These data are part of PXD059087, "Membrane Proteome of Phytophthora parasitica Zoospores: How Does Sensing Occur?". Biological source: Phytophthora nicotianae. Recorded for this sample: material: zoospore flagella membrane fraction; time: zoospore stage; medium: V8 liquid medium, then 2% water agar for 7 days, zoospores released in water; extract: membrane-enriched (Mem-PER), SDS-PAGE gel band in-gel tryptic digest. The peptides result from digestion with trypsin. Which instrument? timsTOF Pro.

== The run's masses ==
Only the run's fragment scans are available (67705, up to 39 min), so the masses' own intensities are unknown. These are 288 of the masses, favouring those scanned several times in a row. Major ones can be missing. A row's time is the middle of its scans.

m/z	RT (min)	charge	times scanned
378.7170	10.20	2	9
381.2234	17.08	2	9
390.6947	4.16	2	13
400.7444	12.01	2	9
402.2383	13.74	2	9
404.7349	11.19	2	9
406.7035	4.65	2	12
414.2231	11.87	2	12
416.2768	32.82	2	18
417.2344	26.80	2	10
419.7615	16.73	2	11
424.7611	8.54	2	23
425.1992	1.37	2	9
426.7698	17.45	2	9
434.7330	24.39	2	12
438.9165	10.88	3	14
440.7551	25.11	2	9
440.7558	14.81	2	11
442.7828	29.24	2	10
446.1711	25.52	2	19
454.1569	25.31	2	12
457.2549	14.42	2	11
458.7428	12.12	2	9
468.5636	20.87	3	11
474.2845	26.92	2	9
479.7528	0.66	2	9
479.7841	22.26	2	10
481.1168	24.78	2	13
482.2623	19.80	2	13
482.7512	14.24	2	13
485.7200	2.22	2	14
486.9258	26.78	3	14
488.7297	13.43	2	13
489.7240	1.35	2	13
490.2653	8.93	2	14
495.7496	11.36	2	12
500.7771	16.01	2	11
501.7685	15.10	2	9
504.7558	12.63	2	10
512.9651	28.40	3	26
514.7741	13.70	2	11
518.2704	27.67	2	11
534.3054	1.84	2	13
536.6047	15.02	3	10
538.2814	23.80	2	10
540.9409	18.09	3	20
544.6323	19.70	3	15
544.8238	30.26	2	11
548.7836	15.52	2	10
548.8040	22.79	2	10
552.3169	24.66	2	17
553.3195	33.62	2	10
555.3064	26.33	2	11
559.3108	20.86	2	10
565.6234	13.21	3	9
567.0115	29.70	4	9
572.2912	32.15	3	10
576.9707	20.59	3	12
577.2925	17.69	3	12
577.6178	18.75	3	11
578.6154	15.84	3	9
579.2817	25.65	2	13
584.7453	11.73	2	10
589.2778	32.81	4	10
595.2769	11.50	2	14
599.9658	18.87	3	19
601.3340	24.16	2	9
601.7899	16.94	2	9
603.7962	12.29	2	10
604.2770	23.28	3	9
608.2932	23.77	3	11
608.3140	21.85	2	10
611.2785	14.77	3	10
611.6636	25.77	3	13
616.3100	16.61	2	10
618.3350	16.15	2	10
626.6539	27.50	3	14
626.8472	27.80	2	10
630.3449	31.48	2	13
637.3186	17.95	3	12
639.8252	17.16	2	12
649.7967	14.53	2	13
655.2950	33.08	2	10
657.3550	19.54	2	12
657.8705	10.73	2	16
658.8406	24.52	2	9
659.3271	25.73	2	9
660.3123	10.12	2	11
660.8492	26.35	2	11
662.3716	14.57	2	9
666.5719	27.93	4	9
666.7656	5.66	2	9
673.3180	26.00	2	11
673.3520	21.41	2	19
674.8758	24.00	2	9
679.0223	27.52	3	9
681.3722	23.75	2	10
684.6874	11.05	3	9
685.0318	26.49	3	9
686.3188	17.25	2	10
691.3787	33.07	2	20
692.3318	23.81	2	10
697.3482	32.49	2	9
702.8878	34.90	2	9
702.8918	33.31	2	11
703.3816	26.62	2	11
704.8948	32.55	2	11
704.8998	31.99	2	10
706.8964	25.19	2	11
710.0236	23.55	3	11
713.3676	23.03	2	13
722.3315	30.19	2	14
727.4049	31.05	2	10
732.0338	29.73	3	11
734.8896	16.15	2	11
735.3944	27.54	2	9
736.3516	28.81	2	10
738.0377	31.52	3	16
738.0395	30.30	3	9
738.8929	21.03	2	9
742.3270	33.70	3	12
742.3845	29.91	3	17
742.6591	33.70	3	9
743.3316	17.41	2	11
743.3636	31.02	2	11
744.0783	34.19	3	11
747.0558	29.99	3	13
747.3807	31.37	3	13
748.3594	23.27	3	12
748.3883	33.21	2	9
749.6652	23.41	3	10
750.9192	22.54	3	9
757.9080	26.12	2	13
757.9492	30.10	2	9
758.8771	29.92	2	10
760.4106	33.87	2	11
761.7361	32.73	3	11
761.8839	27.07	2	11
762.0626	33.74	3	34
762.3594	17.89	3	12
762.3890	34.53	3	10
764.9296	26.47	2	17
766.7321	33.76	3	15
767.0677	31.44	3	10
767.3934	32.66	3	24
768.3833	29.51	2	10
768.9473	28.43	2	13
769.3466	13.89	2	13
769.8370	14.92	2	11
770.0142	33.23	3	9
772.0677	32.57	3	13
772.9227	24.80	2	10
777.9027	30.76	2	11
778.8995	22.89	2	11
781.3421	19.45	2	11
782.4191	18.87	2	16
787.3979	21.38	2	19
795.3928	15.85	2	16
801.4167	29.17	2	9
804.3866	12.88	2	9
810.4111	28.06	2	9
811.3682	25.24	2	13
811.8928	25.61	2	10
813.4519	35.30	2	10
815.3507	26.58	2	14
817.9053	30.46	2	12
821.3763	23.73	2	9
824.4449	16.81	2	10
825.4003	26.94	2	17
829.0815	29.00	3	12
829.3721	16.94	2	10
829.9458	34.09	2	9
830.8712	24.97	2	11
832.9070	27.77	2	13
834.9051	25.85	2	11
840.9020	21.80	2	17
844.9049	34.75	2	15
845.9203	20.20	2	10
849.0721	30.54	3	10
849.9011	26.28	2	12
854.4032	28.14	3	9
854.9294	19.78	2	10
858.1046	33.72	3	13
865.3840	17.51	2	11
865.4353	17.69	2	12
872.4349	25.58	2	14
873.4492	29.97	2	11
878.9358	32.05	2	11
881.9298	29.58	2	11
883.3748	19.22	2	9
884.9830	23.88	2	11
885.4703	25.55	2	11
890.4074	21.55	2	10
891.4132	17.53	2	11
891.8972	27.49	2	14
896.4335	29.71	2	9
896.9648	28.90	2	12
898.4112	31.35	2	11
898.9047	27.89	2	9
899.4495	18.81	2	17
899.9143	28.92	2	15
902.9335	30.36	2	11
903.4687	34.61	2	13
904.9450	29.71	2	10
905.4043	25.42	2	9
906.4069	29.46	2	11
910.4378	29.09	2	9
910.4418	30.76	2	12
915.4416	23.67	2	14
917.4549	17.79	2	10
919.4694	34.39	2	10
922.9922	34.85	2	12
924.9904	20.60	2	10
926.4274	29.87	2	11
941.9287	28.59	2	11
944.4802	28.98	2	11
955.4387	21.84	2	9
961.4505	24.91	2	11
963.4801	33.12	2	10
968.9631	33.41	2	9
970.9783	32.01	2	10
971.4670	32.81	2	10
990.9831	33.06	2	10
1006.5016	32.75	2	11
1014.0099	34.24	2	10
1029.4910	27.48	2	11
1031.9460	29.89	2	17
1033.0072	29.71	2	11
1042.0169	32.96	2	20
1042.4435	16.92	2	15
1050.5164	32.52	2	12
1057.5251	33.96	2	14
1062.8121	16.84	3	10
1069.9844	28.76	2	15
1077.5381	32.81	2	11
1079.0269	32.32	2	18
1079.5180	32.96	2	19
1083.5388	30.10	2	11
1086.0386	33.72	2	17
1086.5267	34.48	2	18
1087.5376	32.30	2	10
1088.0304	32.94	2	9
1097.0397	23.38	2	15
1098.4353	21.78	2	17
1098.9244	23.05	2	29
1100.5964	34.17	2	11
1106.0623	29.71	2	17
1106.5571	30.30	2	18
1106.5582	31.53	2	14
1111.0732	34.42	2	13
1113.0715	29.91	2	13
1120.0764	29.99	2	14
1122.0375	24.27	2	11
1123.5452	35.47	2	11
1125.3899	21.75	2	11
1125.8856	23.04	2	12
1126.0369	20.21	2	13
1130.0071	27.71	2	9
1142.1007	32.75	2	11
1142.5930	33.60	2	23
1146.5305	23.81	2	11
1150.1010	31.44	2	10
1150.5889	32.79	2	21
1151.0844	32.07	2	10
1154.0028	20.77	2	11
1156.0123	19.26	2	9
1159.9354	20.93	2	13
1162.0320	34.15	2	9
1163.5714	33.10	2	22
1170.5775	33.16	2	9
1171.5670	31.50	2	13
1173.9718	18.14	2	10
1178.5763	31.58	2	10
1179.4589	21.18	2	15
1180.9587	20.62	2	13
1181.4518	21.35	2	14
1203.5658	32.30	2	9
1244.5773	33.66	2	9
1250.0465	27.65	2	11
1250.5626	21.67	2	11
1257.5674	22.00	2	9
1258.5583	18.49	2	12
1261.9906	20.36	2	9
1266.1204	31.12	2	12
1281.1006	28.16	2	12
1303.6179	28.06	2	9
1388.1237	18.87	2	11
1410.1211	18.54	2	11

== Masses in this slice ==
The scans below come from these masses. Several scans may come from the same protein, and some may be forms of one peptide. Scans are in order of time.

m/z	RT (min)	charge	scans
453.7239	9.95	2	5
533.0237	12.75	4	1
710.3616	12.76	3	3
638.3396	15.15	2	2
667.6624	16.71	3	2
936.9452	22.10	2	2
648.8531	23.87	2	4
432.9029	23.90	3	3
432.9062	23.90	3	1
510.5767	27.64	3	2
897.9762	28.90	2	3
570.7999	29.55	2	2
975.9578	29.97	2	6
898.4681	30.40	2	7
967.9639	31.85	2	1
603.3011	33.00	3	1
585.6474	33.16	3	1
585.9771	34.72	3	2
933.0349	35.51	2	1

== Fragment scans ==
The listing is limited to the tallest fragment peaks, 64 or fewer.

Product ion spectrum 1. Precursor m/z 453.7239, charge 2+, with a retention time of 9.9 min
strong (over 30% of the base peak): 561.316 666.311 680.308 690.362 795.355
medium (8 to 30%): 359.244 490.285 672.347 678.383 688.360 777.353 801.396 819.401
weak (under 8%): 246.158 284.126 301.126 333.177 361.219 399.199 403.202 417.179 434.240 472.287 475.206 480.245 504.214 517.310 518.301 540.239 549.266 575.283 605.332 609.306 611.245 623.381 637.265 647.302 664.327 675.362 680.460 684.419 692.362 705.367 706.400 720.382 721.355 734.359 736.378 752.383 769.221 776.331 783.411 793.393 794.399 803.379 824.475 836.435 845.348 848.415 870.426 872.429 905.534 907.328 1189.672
Peak annotations: y2 +AR 246.158, y3 +I 359.244, y4 +M 490.285, y5 +A 561.316, y6 +E 690.362, y7 +E 819.401, y6-H2O 672.347, y7-H2O 801.396
Putative peptide: SEEAMIAR, confident

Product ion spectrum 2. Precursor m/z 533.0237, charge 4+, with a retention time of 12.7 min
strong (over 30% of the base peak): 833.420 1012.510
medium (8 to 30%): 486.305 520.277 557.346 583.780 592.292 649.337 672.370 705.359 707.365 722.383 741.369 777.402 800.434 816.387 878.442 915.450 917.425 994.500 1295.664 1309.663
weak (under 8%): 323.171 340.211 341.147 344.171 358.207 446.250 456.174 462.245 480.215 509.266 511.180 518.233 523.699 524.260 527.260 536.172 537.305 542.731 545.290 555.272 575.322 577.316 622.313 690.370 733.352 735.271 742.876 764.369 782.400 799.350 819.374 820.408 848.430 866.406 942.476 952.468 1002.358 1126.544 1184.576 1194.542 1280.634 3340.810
Peak annotations: y4 486.305, y5 +A 557.346, y6 +D 672.370, y8 +GA 800.434, y9 +D 915.450, y10 +P 1012.510, y11 +N 1126.544, y12^2+ +G 592.292, y15^2+ +GQI 741.369, b4 520.277, b6 +QG 705.359, b7 +Q 833.420, y10-H2O 994.500, y11-NH3^2+ 555.272, y12-NH3^2+ 583.780, b7-NH3 816.387, int(PDGA) 341.147, int(PDGAD) 456.174
Putative peptide: KDYLQGQIGNPDGADAPNKK, confident

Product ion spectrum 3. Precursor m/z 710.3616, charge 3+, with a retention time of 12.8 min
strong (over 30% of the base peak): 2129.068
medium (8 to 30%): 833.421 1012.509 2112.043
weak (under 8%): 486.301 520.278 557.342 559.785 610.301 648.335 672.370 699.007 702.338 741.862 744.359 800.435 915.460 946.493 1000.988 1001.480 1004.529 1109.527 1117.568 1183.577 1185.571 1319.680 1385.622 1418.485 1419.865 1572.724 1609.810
Same neutral mass as scan 2, at another charge and at about the same time. Shared peaks include scan 2's b4, b7, y4, y5, y6, y8, y9 and y10.
Peak annotations: y4 486.301, y5 +A 557.342, y6 +D 672.370, y8 +GA 800.435, y9 +D 915.460, y10 +P 1012.509, y12 +GN 1183.577, y16 1609.810, y19^2+ +DYL 1000.988, b4 520.278, b5 +Q 648.335, b7 +GQ 833.421, b8 +I 946.493, b10 +GN 1117.568, b15 1572.724, y11-NH3 1109.527, parent 2129.068
Putative peptide: KDYLQGQIGNPDGADAPNKK, confident

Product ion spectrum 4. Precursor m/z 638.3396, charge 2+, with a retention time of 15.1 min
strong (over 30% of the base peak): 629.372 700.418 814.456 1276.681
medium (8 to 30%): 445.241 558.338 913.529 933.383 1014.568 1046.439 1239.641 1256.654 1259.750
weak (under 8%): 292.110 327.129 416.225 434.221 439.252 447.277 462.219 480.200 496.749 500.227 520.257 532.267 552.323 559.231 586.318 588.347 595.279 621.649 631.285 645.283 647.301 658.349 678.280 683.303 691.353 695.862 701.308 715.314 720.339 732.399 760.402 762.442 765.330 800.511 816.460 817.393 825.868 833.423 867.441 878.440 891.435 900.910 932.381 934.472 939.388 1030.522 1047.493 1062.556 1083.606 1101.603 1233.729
Peak annotations: y5 558.338, y6 +A 629.372, y7 +A 700.418, y8 +N 814.456, y9 +V 913.529, y10 +T 1014.568, y11 +S 1101.603, b5 462.219, b7 +NA 647.301, b11 1030.522, y11-H2O 1083.606, y12-NH3^2+ 586.318, b6-NH3 559.231, b8-NH3 701.308
Putative peptide: SSSTVNAALQAAR, confident

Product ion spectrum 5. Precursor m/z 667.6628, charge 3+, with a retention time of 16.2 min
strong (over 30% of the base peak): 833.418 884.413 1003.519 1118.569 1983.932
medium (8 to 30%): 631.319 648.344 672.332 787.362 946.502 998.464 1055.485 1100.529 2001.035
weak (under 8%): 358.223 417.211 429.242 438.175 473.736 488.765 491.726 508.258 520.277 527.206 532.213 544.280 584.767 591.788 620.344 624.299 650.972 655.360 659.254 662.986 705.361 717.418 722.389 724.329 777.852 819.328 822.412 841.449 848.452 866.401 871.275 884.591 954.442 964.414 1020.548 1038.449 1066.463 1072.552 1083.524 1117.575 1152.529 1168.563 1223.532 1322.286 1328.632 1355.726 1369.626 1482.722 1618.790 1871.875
Against scan 3, the neutral mass is about 128.10 Da lighter. Shared peaks include that scan's b4, b5, b7, b8 and b10. Moved by the same mass: scan 3's y5 to 429.242 (y4 here), y6 to 544.280 (y5 here), y8 to 672.332 (y7 here), y9 to 787.362 (y8 here), y10 to 884.413 (y9 here).
Peak annotations: y4 429.242, y5 +D 544.280, y7 +GA 672.332, y8 +D 787.362, y9 +P 884.413, y10 +N 998.464, y11 +G 1055.485, y12 +I 1168.563, b4 520.277, b5 +Q 648.344, b6 +G 705.361, b7 +Q 833.418, b7^2+ 417.211, b8 +I 946.502, b9 +G 1003.519, b10 +N 1117.575, y9-H2O 866.401, y11-NH3 1038.449, b5-NH3 631.319, b10-NH3 1100.529, b13-NH3 1369.626, b15-H2O^2+ 777.852, a5 620.344
Putative peptide: KDYLQGQIGNPDGADAPNK, confident

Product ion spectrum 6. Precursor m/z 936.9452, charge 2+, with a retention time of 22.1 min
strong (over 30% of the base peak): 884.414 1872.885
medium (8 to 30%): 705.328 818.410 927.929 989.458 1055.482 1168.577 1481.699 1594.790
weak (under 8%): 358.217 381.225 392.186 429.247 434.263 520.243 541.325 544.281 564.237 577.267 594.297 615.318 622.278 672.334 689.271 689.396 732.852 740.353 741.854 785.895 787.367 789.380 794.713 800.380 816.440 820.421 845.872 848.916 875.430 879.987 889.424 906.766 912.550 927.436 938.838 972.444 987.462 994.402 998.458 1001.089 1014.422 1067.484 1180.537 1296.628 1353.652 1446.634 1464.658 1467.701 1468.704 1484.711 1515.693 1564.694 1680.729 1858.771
Compared with scan 5, the neutral mass is about 128.09 Da lighter. The peaks in common include that scan's y4, y5, y7, y8, y9, y10, y11 and y12. Moved by the same mass: that scan's b4 to 392.186 (b3 here), b5 to 520.243 (b4 here), b6 to 577.267 (b5 here), b7 to 705.328 (b6 here), b8 to 818.410 (b7 here).
Peak annotations: y3 +PNK 358.217, y4 +A 429.247, y5 +D 544.281, y6 +A 615.318, y7 +G 672.334, y8 +D 787.367, y9 +P 884.414, y10 +N 998.458, y11 +G 1055.482, y12 +I 1168.577, y13 +Q 1296.628, y14 +G 1353.652, y15 +Q 1481.699, y16 +L 1594.790, b3 +DYL 392.186, b4 +Q 520.243, b5 +G 577.267, b6 +Q 705.328, b7 +I 818.410, b8 +G 875.430, b9 +N 989.458, b15 1515.693, y15-NH3 1464.658, y15-NH3^2+ 732.852, y16-NH3^2+ 789.380, b9-NH3 972.444, parent-H2O^2+ 927.929, parent 1872.885
Putative peptide: DYLQGQIGNPDGADAPNK, confident

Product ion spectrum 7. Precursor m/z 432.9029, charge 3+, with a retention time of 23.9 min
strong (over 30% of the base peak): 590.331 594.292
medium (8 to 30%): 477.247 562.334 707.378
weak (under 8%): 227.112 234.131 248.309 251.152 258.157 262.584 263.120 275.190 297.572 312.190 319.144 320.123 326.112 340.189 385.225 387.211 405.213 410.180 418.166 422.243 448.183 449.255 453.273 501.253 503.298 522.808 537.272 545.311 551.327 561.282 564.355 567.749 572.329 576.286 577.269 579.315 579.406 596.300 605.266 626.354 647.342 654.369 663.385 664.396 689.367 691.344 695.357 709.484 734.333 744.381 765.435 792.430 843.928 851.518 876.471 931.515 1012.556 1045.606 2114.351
Peak annotations: y3 +FQK 422.243, y4 +D 537.272, y5 +G 594.292, y6 +L 707.378, b2 +LH 251.152, b4 +PE 477.247, b5 +I 590.331, y3-NH3 405.213, y5-H2O 576.286, y5-NH3 577.269, y6-H2O 689.367, b5-H2O 572.329, a4 449.255, int(PEI) 340.189, int(GDFQ) 448.183, int(PEIL) 453.273
Putative peptide: LHPEILGDFQK, confident

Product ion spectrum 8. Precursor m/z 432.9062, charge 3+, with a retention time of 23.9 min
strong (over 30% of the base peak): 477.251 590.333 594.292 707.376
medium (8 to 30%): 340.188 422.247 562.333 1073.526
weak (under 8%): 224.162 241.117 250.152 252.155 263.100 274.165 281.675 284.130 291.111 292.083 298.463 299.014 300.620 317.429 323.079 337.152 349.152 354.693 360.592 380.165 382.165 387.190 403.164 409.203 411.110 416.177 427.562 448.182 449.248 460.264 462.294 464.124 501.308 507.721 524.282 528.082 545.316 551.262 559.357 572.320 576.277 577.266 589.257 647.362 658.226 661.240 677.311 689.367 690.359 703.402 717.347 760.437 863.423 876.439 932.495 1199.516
The same precursor as scan 7 and at about the same time. The peaks in common include that scan's b4, b5, y3, y5 and y6.
Peak annotations: y3 +FQK 422.247, y5 +GD 594.292, y6 +L 707.376, b4 477.251, b5 +I 590.333, b7 +LG 760.437, y5-H2O 576.277, y5-NH3 577.266, y6-H2O 689.367, y6-NH3 690.359, y8-NH3 932.495, b5-H2O 572.320, int(PEI) 340.188, int(GDFQ) 448.182
Putative peptide: LHPEILGDFQK, confident

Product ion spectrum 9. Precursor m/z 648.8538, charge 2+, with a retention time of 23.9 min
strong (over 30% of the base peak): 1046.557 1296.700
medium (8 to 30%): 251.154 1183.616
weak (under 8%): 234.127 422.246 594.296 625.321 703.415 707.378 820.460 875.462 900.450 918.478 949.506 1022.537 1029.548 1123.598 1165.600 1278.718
Same neutral mass as scan 8, in a different charge state and at about the same time. Shared peaks include that scan's y3, y5 and y6.
Peak annotations: y3 +FQK 422.246, y5 +GD 594.296, y6 +L 707.378, y7 +I 820.460, y8 +E 949.506, y9 +P 1046.557, y10 +H 1183.616, b2 +LH 251.154, b6 703.415, b8 +GD 875.462, b9 +F 1022.537, y10-H2O 1165.600, parent 1296.700, int(PEILGD) 625.321
Putative peptide: LHPEILGDFQK, confident

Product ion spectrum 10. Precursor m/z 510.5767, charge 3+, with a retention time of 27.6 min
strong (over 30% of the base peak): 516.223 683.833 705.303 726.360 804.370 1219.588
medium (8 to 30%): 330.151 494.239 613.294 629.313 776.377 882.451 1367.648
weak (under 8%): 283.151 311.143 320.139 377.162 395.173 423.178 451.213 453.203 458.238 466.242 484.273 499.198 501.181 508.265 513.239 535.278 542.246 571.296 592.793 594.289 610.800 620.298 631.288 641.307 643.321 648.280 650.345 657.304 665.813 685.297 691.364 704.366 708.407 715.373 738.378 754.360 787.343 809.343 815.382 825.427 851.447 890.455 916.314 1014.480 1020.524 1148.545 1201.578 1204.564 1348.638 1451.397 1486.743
Peak annotations: y4 516.223, y5 +L 629.313, y6 +P 726.360, y7 +V 825.427, y8 +G 882.451, y10 +EH 1148.545, y11 +A 1219.588, y12^2+ +F 683.833, b2 +YF 311.143, b5 +AEH 648.280, b6 +G 705.303, b7 +V 804.370, b8^2+ +P 451.213, y11-H2O 1201.578, y12-H2O 1348.638, a7 776.377
Putative peptide: YFAEHGVPLWSSH, confident

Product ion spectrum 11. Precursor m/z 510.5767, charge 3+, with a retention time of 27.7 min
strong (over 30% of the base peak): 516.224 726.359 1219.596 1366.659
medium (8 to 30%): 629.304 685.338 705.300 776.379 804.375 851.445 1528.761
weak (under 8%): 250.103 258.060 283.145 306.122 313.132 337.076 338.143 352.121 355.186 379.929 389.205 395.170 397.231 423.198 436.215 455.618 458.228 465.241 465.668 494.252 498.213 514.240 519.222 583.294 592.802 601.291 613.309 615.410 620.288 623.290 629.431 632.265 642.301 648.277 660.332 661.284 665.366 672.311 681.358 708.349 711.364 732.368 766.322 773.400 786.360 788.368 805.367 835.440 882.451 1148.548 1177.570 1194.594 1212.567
Same precursor as scan 10 and at about the same time. The peaks in common include scan 10's b6, b7, y4, y5, y6, y8, y10 and y11.
Peak annotations: y4 516.224, y5 +L 629.304, y6 +P 726.359, y8 +GV 882.451, y10 +EH 1148.548, y11 +A 1219.596, y12 +F 1366.659, b5 648.277, b6 +G 705.300, b7 +V 804.375, y4-H2O 498.213, y6-H2O 708.349, y11-H2O^2+ 601.291, b7-H2O 786.360, a2 283.145, a5 620.288, a7 776.379, int(AEHG) 395.170, int(EHGV) 423.198
Putative peptide: YFAEHGVPLWSSH, confident

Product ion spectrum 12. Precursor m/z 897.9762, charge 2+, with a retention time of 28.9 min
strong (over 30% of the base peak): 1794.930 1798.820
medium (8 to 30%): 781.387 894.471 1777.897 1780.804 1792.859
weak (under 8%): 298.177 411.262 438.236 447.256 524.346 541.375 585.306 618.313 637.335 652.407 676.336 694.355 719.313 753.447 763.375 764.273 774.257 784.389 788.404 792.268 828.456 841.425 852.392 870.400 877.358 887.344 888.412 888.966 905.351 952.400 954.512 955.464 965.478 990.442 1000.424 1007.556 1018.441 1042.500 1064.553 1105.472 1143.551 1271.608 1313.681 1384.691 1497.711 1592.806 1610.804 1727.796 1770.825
Peak annotations: y4 438.236, y5 +F 585.306, y9 841.425, y10 +N 955.464, y11 +S 1042.500, y12 +T 1143.551, y13 +Q 1271.608, y14 +I 1384.691, b3 +SPI 298.177, b4 +I 411.262, b5 +I 524.346, b6 +Q 652.407, b7 +T 753.447, parent-H2O^2+ 888.966
Putative peptide: SPIIIQTSNGGAAFYAGK, probable

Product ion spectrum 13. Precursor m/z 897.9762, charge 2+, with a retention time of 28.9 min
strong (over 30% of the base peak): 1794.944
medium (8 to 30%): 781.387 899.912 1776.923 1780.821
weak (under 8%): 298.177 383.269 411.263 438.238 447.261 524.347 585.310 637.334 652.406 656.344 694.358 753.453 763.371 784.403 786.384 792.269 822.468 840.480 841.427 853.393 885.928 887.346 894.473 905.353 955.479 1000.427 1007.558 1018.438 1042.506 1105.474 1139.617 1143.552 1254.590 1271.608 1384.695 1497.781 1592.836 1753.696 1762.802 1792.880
Same precursor as scan 12 and at about the same time. The peaks in common include scan 12's y4, y5, y9, y10, y11, y12, y13 and y14.
Peak annotations: y4 438.238, y5 +F 585.310, y6 +A 656.344, y8 +GA 784.403, y9 +G 841.427, y10 +N 955.479, y11 +S 1042.506, y12 +T 1143.552, y13 +Q 1271.608, y14 +I 1384.695, y15 +I 1497.781, b3 +SPI 298.177, b4 +I 411.263, b5 +I 524.347, b6 +Q 652.406, b7 +T 753.453, b8 +S 840.480, b12 1139.617, y13-NH3 1254.590, a4 383.269, parent 1794.944
Putative peptide: SPIIIQTSNGGAAFYAGK, confident

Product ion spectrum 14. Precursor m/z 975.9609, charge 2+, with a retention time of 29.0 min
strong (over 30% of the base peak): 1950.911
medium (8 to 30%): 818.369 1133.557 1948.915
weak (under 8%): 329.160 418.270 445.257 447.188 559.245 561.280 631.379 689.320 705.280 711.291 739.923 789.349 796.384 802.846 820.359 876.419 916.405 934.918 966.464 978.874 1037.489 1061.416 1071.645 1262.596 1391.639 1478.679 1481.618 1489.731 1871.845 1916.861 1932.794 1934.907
Peak annotations: y4 418.270, y6 +NV 631.379, y10 1133.557, y11 +E 1262.596, y12 +E 1391.639, y13 +S 1478.679, y14^2+ +L 796.384, b6 689.320, b7 +E 818.369, parent 1950.911
Putative peptide: MLDLSEEPM(ox)EENVALSK, probable

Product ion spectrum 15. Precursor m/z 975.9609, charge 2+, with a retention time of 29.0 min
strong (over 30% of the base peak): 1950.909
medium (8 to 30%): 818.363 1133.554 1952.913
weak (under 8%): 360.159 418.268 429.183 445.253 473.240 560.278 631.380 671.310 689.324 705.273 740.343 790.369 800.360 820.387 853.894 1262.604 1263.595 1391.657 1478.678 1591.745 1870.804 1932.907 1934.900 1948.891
The same precursor as scan 14 and at about the same time. The peaks in common include that scan's b6, b7, y4, y6, y10, y11, y12 and y13.
Peak annotations: y4 418.268, y6 +NV 631.380, y10 1133.554, y11 +E 1262.604, y12 +E 1391.657, y13 +S 1478.678, y14 +L 1591.745, y15^2+ +D 853.894, b3 +MLD 360.159, b4 +L 473.240, b5 +S 560.278, b6 +E 689.324, b7 +E 818.363, b6-H2O 671.310, b7-H2O 800.360, a4 445.253, a7 790.369, parent 1950.909
Putative peptide: MLDLSEEPM(ox)EENVALSK, probable; or MLDLSEEP(ox)MEENVALSK, unlikely
The doubt is over which residue is modified.

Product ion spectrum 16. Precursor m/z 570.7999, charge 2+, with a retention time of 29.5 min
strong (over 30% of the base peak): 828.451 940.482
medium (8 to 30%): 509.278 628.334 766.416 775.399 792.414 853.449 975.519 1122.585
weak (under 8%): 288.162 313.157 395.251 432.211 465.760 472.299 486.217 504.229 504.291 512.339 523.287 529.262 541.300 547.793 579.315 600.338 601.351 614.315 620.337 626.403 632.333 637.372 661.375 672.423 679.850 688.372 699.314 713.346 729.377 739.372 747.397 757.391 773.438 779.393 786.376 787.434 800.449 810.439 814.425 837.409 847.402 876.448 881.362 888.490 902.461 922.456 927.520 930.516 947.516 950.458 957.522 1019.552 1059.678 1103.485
Peak annotations: y2 +FF 313.157, y4 +PV 509.278, y5 +K 637.372, y6 +E 766.416, y7 +S 853.449, y8 +S 940.482, b5 504.229, b6 +K 632.333, b7 +P 729.377, b8 +V 828.451, b9 +F 975.519, b5-H2O 486.217, b6-H2O 614.315, b8-H2O 810.439, a8 800.449, int(SSEK) 432.211
Putative peptide: SLSSEKPVFF, confident

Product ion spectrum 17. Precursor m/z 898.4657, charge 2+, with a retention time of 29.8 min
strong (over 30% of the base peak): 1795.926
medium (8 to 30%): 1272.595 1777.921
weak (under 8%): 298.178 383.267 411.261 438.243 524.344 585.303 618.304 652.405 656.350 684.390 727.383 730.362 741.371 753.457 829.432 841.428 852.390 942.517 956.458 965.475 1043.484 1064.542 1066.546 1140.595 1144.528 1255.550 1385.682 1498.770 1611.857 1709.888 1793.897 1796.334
Relative to scan 12, this peptide measures about 0.98 Da heavier. Recurring here: scan 12's b3, b4, b5, b6, b7, y4, y5 and y9. Moved by the same mass: scan 12's y10 to 956.458, y11 to 1043.484, y12 to 1144.528, y13 to 1272.595, y14 to 1385.682.
Peak annotations: y4 438.243, y5 +F 585.303, y6 +A 656.350, y7 +A 727.383, y9 +GG 841.428, y10 +N(deam) 956.458, y11 +S 1043.484, y12 +T 1144.528, y13 +Q 1272.595, y14 +I 1385.682, y15 +I 1498.770, y16 +I 1611.857, b3 +SPI 298.178, b4 +I 411.261, b5 +I 524.344, b6 +Q 652.405, b7 +T 753.457, b12 1140.595, y13-NH3 1255.550, y15-NH3^2+ 741.371, a4 383.267, parent 1795.926
Putative peptide: SPIIIQTSN(deam)GGAAFYAGK, confident

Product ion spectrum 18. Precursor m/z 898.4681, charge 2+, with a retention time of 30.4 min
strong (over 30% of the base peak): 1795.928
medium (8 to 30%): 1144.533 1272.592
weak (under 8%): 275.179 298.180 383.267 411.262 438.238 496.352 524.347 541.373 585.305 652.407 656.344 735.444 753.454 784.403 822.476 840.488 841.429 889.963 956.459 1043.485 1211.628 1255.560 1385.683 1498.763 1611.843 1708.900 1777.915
The same precursor as scan 17. The peaks in common include scan 17's y9, y10, y11, y12, y13, y14, y15 and y16.
Peak annotations: y4 438.238, y5 +F 585.305, y6 +A 656.344, y8 +GA 784.403, y9 +G 841.429, y10 +N(deam) 956.459, y11 +S 1043.485, y12 +T 1144.533, y13 +Q 1272.592, y14 +I 1385.683, y15 +I 1498.763, y16 +I 1611.843, y17 +P 1708.900, b3 +SPI 298.180, b4 +I 411.262, b5 +I 524.347, b6 +Q 652.407, b7 +T 753.454, b8 +S 840.488, b13 1211.628, y13-NH3 1255.560, b7-H2O 735.444, b8-H2O 822.476, a4 383.267, a5 496.352, parent-NH3^2+ 889.963, parent 1795.928
Putative peptide: SPIIIQTSN(deam)GGAAFYAGK, confident

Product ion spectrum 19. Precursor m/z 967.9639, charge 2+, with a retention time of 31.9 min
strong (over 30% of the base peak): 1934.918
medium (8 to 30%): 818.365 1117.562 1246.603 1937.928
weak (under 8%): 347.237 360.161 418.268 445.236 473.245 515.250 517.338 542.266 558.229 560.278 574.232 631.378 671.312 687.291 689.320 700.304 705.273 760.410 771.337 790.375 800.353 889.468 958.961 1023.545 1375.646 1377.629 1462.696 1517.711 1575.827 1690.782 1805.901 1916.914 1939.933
Compared with scan 14, the neutral mass is about 15.99 Da lighter. Shared peaks include that scan's b6, b7, y4 and y6. Moved by the same mass: that scan's y10 to 1117.562, y11 to 1246.603, y12 to 1375.646.
Peak annotations: y4 418.268, y5 +V 517.338, y6 +N 631.378, y8 +EE 889.468, y8^2+ 445.236, y10 +PM 1117.562, y11 +E 1246.603, y12 +E 1375.646, y15 +DLS 1690.782, b3 +MLD 360.161, b4 +L 473.245, b5 +S 560.278, b6 +E 689.320, b7 +E 818.365, b5-H2O 542.266, b6-H2O 671.312, b7-H2O 800.353, parent-H2O^2+ 958.961, parent 1934.918, int(PMEENV) 700.304
Putative peptide: MLDLSEEPMEENVALSK, confident

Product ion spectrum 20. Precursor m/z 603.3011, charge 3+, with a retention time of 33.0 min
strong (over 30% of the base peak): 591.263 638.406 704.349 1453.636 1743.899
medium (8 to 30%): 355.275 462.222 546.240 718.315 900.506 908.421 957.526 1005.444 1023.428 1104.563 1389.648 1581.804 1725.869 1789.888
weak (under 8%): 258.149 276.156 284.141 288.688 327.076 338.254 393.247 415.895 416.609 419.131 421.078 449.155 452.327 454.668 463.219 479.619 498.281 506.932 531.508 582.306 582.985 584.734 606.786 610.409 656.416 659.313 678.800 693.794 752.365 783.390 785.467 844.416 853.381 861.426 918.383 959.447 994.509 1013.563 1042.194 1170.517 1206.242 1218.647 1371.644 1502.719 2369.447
Peak annotations: y2 +EK 276.156, y4 +AD 462.222, y5 +E 591.263, y6 +L 704.349, y8 +GM(ox) 908.421, y9 +D 1023.428, y10 +F 1170.517, y11^2+ +W 678.800, y12 +P 1453.636, b3 +KLL 355.275, b4 +P 452.327, b5 +W 638.406, b6 +F 785.467, b6^2+ 393.247, b7 +D 900.506, b8 +G 957.526, b9 +M(ox) 1104.563, y2-H2O 258.149, y8-CH4SO 844.416, y9-H2O 1005.444, y12-CH4SO 1389.648, y12-H2O^2+ 718.315, y13-CH4SO 1502.719, a5 610.409, int(PW) 284.141, int(PWFD) 546.240
Putative peptide: KLLPWFDGM(ox)LEADEK, confident

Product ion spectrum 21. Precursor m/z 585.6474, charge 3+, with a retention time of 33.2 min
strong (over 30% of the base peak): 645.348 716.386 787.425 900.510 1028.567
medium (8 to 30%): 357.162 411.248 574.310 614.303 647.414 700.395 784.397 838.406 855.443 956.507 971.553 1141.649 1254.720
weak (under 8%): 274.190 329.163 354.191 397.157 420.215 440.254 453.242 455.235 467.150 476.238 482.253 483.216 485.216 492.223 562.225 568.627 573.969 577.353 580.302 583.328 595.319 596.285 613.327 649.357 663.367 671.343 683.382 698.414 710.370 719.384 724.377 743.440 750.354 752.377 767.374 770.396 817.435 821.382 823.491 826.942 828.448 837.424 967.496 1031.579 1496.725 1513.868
Peak annotations: y2 +VR 274.190, y3 +H 411.248, y4 +Y 574.310, y5 +A 645.348, y6 +A 716.386, y7 +A 787.425, y8 +I 900.510, y9 +A 971.553, y10 +G 1028.567, y11 +L 1141.649, y12 +I 1254.720, b8 784.397, b9 +A 855.443, y7-NH3 770.396, b6-H2O 596.285, b8-NH3 767.374, b9-H2O 837.424, b9-NH3 838.406, a3 329.163
Putative peptide: NQNGSILGAIAAAYHVR, confident

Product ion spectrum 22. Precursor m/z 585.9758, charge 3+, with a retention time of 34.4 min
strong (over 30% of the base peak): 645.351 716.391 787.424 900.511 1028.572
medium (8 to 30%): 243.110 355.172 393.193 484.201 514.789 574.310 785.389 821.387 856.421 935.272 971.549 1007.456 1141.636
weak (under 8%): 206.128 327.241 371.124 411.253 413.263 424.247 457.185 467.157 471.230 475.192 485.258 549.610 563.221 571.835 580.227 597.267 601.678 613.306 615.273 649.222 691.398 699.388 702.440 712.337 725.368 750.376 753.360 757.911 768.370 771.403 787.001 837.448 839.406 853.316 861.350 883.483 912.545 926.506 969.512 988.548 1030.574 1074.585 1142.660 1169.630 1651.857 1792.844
Relative to scan 21, this peptide measures about 0.99 Da heavier. Recurring here: that scan's y3, y4, y5, y6, y7, y8, y9 and y10. Moved by the same mass: that scan's b8 to 785.389, b9 to 856.421.
Peak annotations: y3 +HVR 411.253, y3^2+ 206.128, y4 +Y 574.310, y5 +A 645.351, y6 +A 716.391, y7 +A 787.424, y8 +I 900.511, y9 +A 971.549, y10 +G 1028.572, y10^2+ 514.789, b2 +NQ 243.110, b6 615.273, b8 +LG 785.389, b9 +A 856.421, b10 +I 969.512, y8-NH3 883.483, y14-NH3^2+ 691.398, b6-H2O 597.267, b9-NH3 839.406
Putative peptide: NQN(deam)GSILGAIAAAYHVR, probable

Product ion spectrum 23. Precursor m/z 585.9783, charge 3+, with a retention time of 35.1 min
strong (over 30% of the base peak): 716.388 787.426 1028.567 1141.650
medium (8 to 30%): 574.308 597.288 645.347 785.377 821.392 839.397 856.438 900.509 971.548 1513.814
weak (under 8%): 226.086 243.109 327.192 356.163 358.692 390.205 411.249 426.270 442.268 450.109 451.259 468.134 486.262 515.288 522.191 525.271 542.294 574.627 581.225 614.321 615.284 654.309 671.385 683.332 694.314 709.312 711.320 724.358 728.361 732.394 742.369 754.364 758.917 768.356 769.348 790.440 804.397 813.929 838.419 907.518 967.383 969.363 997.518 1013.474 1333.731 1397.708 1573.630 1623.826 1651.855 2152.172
The same precursor as scan 22. The peaks in common include scan 22's y3, y4, y5, y6, y7, y8, y9 and y10.
Peak annotations: y3 +HVR 411.249, y4 +Y 574.308, y5 +A 645.347, y6 +A 716.388, y6^2+ 358.692, y7 +A 787.426, y8 +I 900.509, y9 +A 971.548, y10 +G 1028.567, y11 +L 1141.650, y13^2+ +SI 671.385, y15 +N(deam)G 1513.814, b2 +NQ 243.109, b6 615.284, b7 +L 728.361, b8 +G 785.377, b2-NH3 226.086, b7-NH3 711.320, b8-NH3 768.356, b9-H2O 838.419, b9-NH3 839.397
Putative peptide: NQN(deam)GSILGAIAAAYHVR, confident

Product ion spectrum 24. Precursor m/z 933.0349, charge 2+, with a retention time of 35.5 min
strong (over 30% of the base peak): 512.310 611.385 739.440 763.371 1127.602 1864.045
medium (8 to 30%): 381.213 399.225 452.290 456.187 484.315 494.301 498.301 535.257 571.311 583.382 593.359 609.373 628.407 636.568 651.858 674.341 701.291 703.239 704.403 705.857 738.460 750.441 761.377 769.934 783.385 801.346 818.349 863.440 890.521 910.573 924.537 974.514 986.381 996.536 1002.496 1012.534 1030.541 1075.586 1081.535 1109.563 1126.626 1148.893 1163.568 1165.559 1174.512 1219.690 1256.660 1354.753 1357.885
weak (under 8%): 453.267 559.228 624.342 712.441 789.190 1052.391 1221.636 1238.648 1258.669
Peak annotations: y11 1126.626, b4 399.225, b5 +I 512.310, b6 +V 611.385, b7 +Q 739.440, b12 1219.690, y5-H2O 571.311, y10-NH3 1012.534, y11-NH3 1109.563, b4-H2O 381.213, b5-H2O 494.301, b6-H2O 593.359, a5 484.315, a6 583.382
Putative peptide: GLLDIVQPGVLNGEDVVK, possible

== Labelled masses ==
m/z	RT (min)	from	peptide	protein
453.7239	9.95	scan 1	SEEAMIAR	fructose-bisphosphate aldolase (A0A0W8DBU9)
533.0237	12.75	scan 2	KDYLQGQIGNPDGADAPNKK	fructose-bisphosphate aldolase (A0A0W8DBU9)
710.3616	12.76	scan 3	KDYLQGQIGNPDGADAPNKK	fructose-bisphosphate aldolase (A0A0W8DBU9)
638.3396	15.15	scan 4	SSSTVNAALQAAR	fructose-bisphosphate aldolase (A0A0W8DBU9)
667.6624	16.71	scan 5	KDYLQGQIGNPDGADAPNK	fructose-bisphosphate aldolase (A0A0W8DBU9)
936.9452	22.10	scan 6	DYLQGQIGNPDGADAPNK	fructose-bisphosphate aldolase (A0A0W8DBU9)
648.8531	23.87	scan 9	LHPEILGDFQK	fructose-bisphosphate aldolase (A0A0W8DBU9)
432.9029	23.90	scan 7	LHPEILGDFQK	fructose-bisphosphate aldolase (A0A0W8DBU9)
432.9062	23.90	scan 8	LHPEILGDFQK	fructose-bisphosphate aldolase (A0A0W8DBU9)
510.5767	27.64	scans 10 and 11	YFAEHGVPLWSSH	fructose-bisphosphate aldolase (A0A0W8DBU9)
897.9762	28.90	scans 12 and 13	SPIIIQTSNGGAAFYAGK	fructose-bisphosphate aldolase (A0A0W8DBU9)
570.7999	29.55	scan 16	SLSSEKPVFF	fructose-bisphosphate aldolase (A0A0W8DBU9)
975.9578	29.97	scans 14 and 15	MLDLSEEPM(ox)EENVALSK (site uncertain)	fructose-bisphosphate aldolase (A0A0W8DBU9)
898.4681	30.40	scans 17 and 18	SPIIIQTSN(deam)GGAAFYAGK	fructose-bisphosphate aldolase (A0A0W8DBU9)
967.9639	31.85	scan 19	MLDLSEEPMEENVALSK	fructose-bisphosphate aldolase (A0A0W8DBU9)
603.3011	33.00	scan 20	KLLPWFDGM(ox)LEADEK	fructose-bisphosphate aldolase (A0A0W8DBU9)
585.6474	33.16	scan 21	NQNGSILGAIAAAYHVR	fructose-bisphosphate aldolase (A0A0W8DBU9)
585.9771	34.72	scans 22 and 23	NQN(deam)GSILGAIAAAYHVR	fructose-bisphosphate aldolase (A0A0W8DBU9)
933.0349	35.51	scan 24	GLLDIVQPGVLNGEDVVK (only a guess)	fructose-bisphosphate aldolase (A0A0W8DBU9), if the peptide is right

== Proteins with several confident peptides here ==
- Scans 1, 2, 3, 4, 5, 6, 7, 8, 9, 10, 11, 12, 13, 14, 15, 16, 17, 18, 19, 20, 21, 22 and 23: 12 peptides of fructose-bisphosphate aldolase (AM588_10005786, A0A0W8DBU9). These scans cover residues 38-50, 54-71, 77-93, 113-157, 235-245, 252-261, 307-326 and 337-344 of its 358 residues. Scan 24 may belong here too.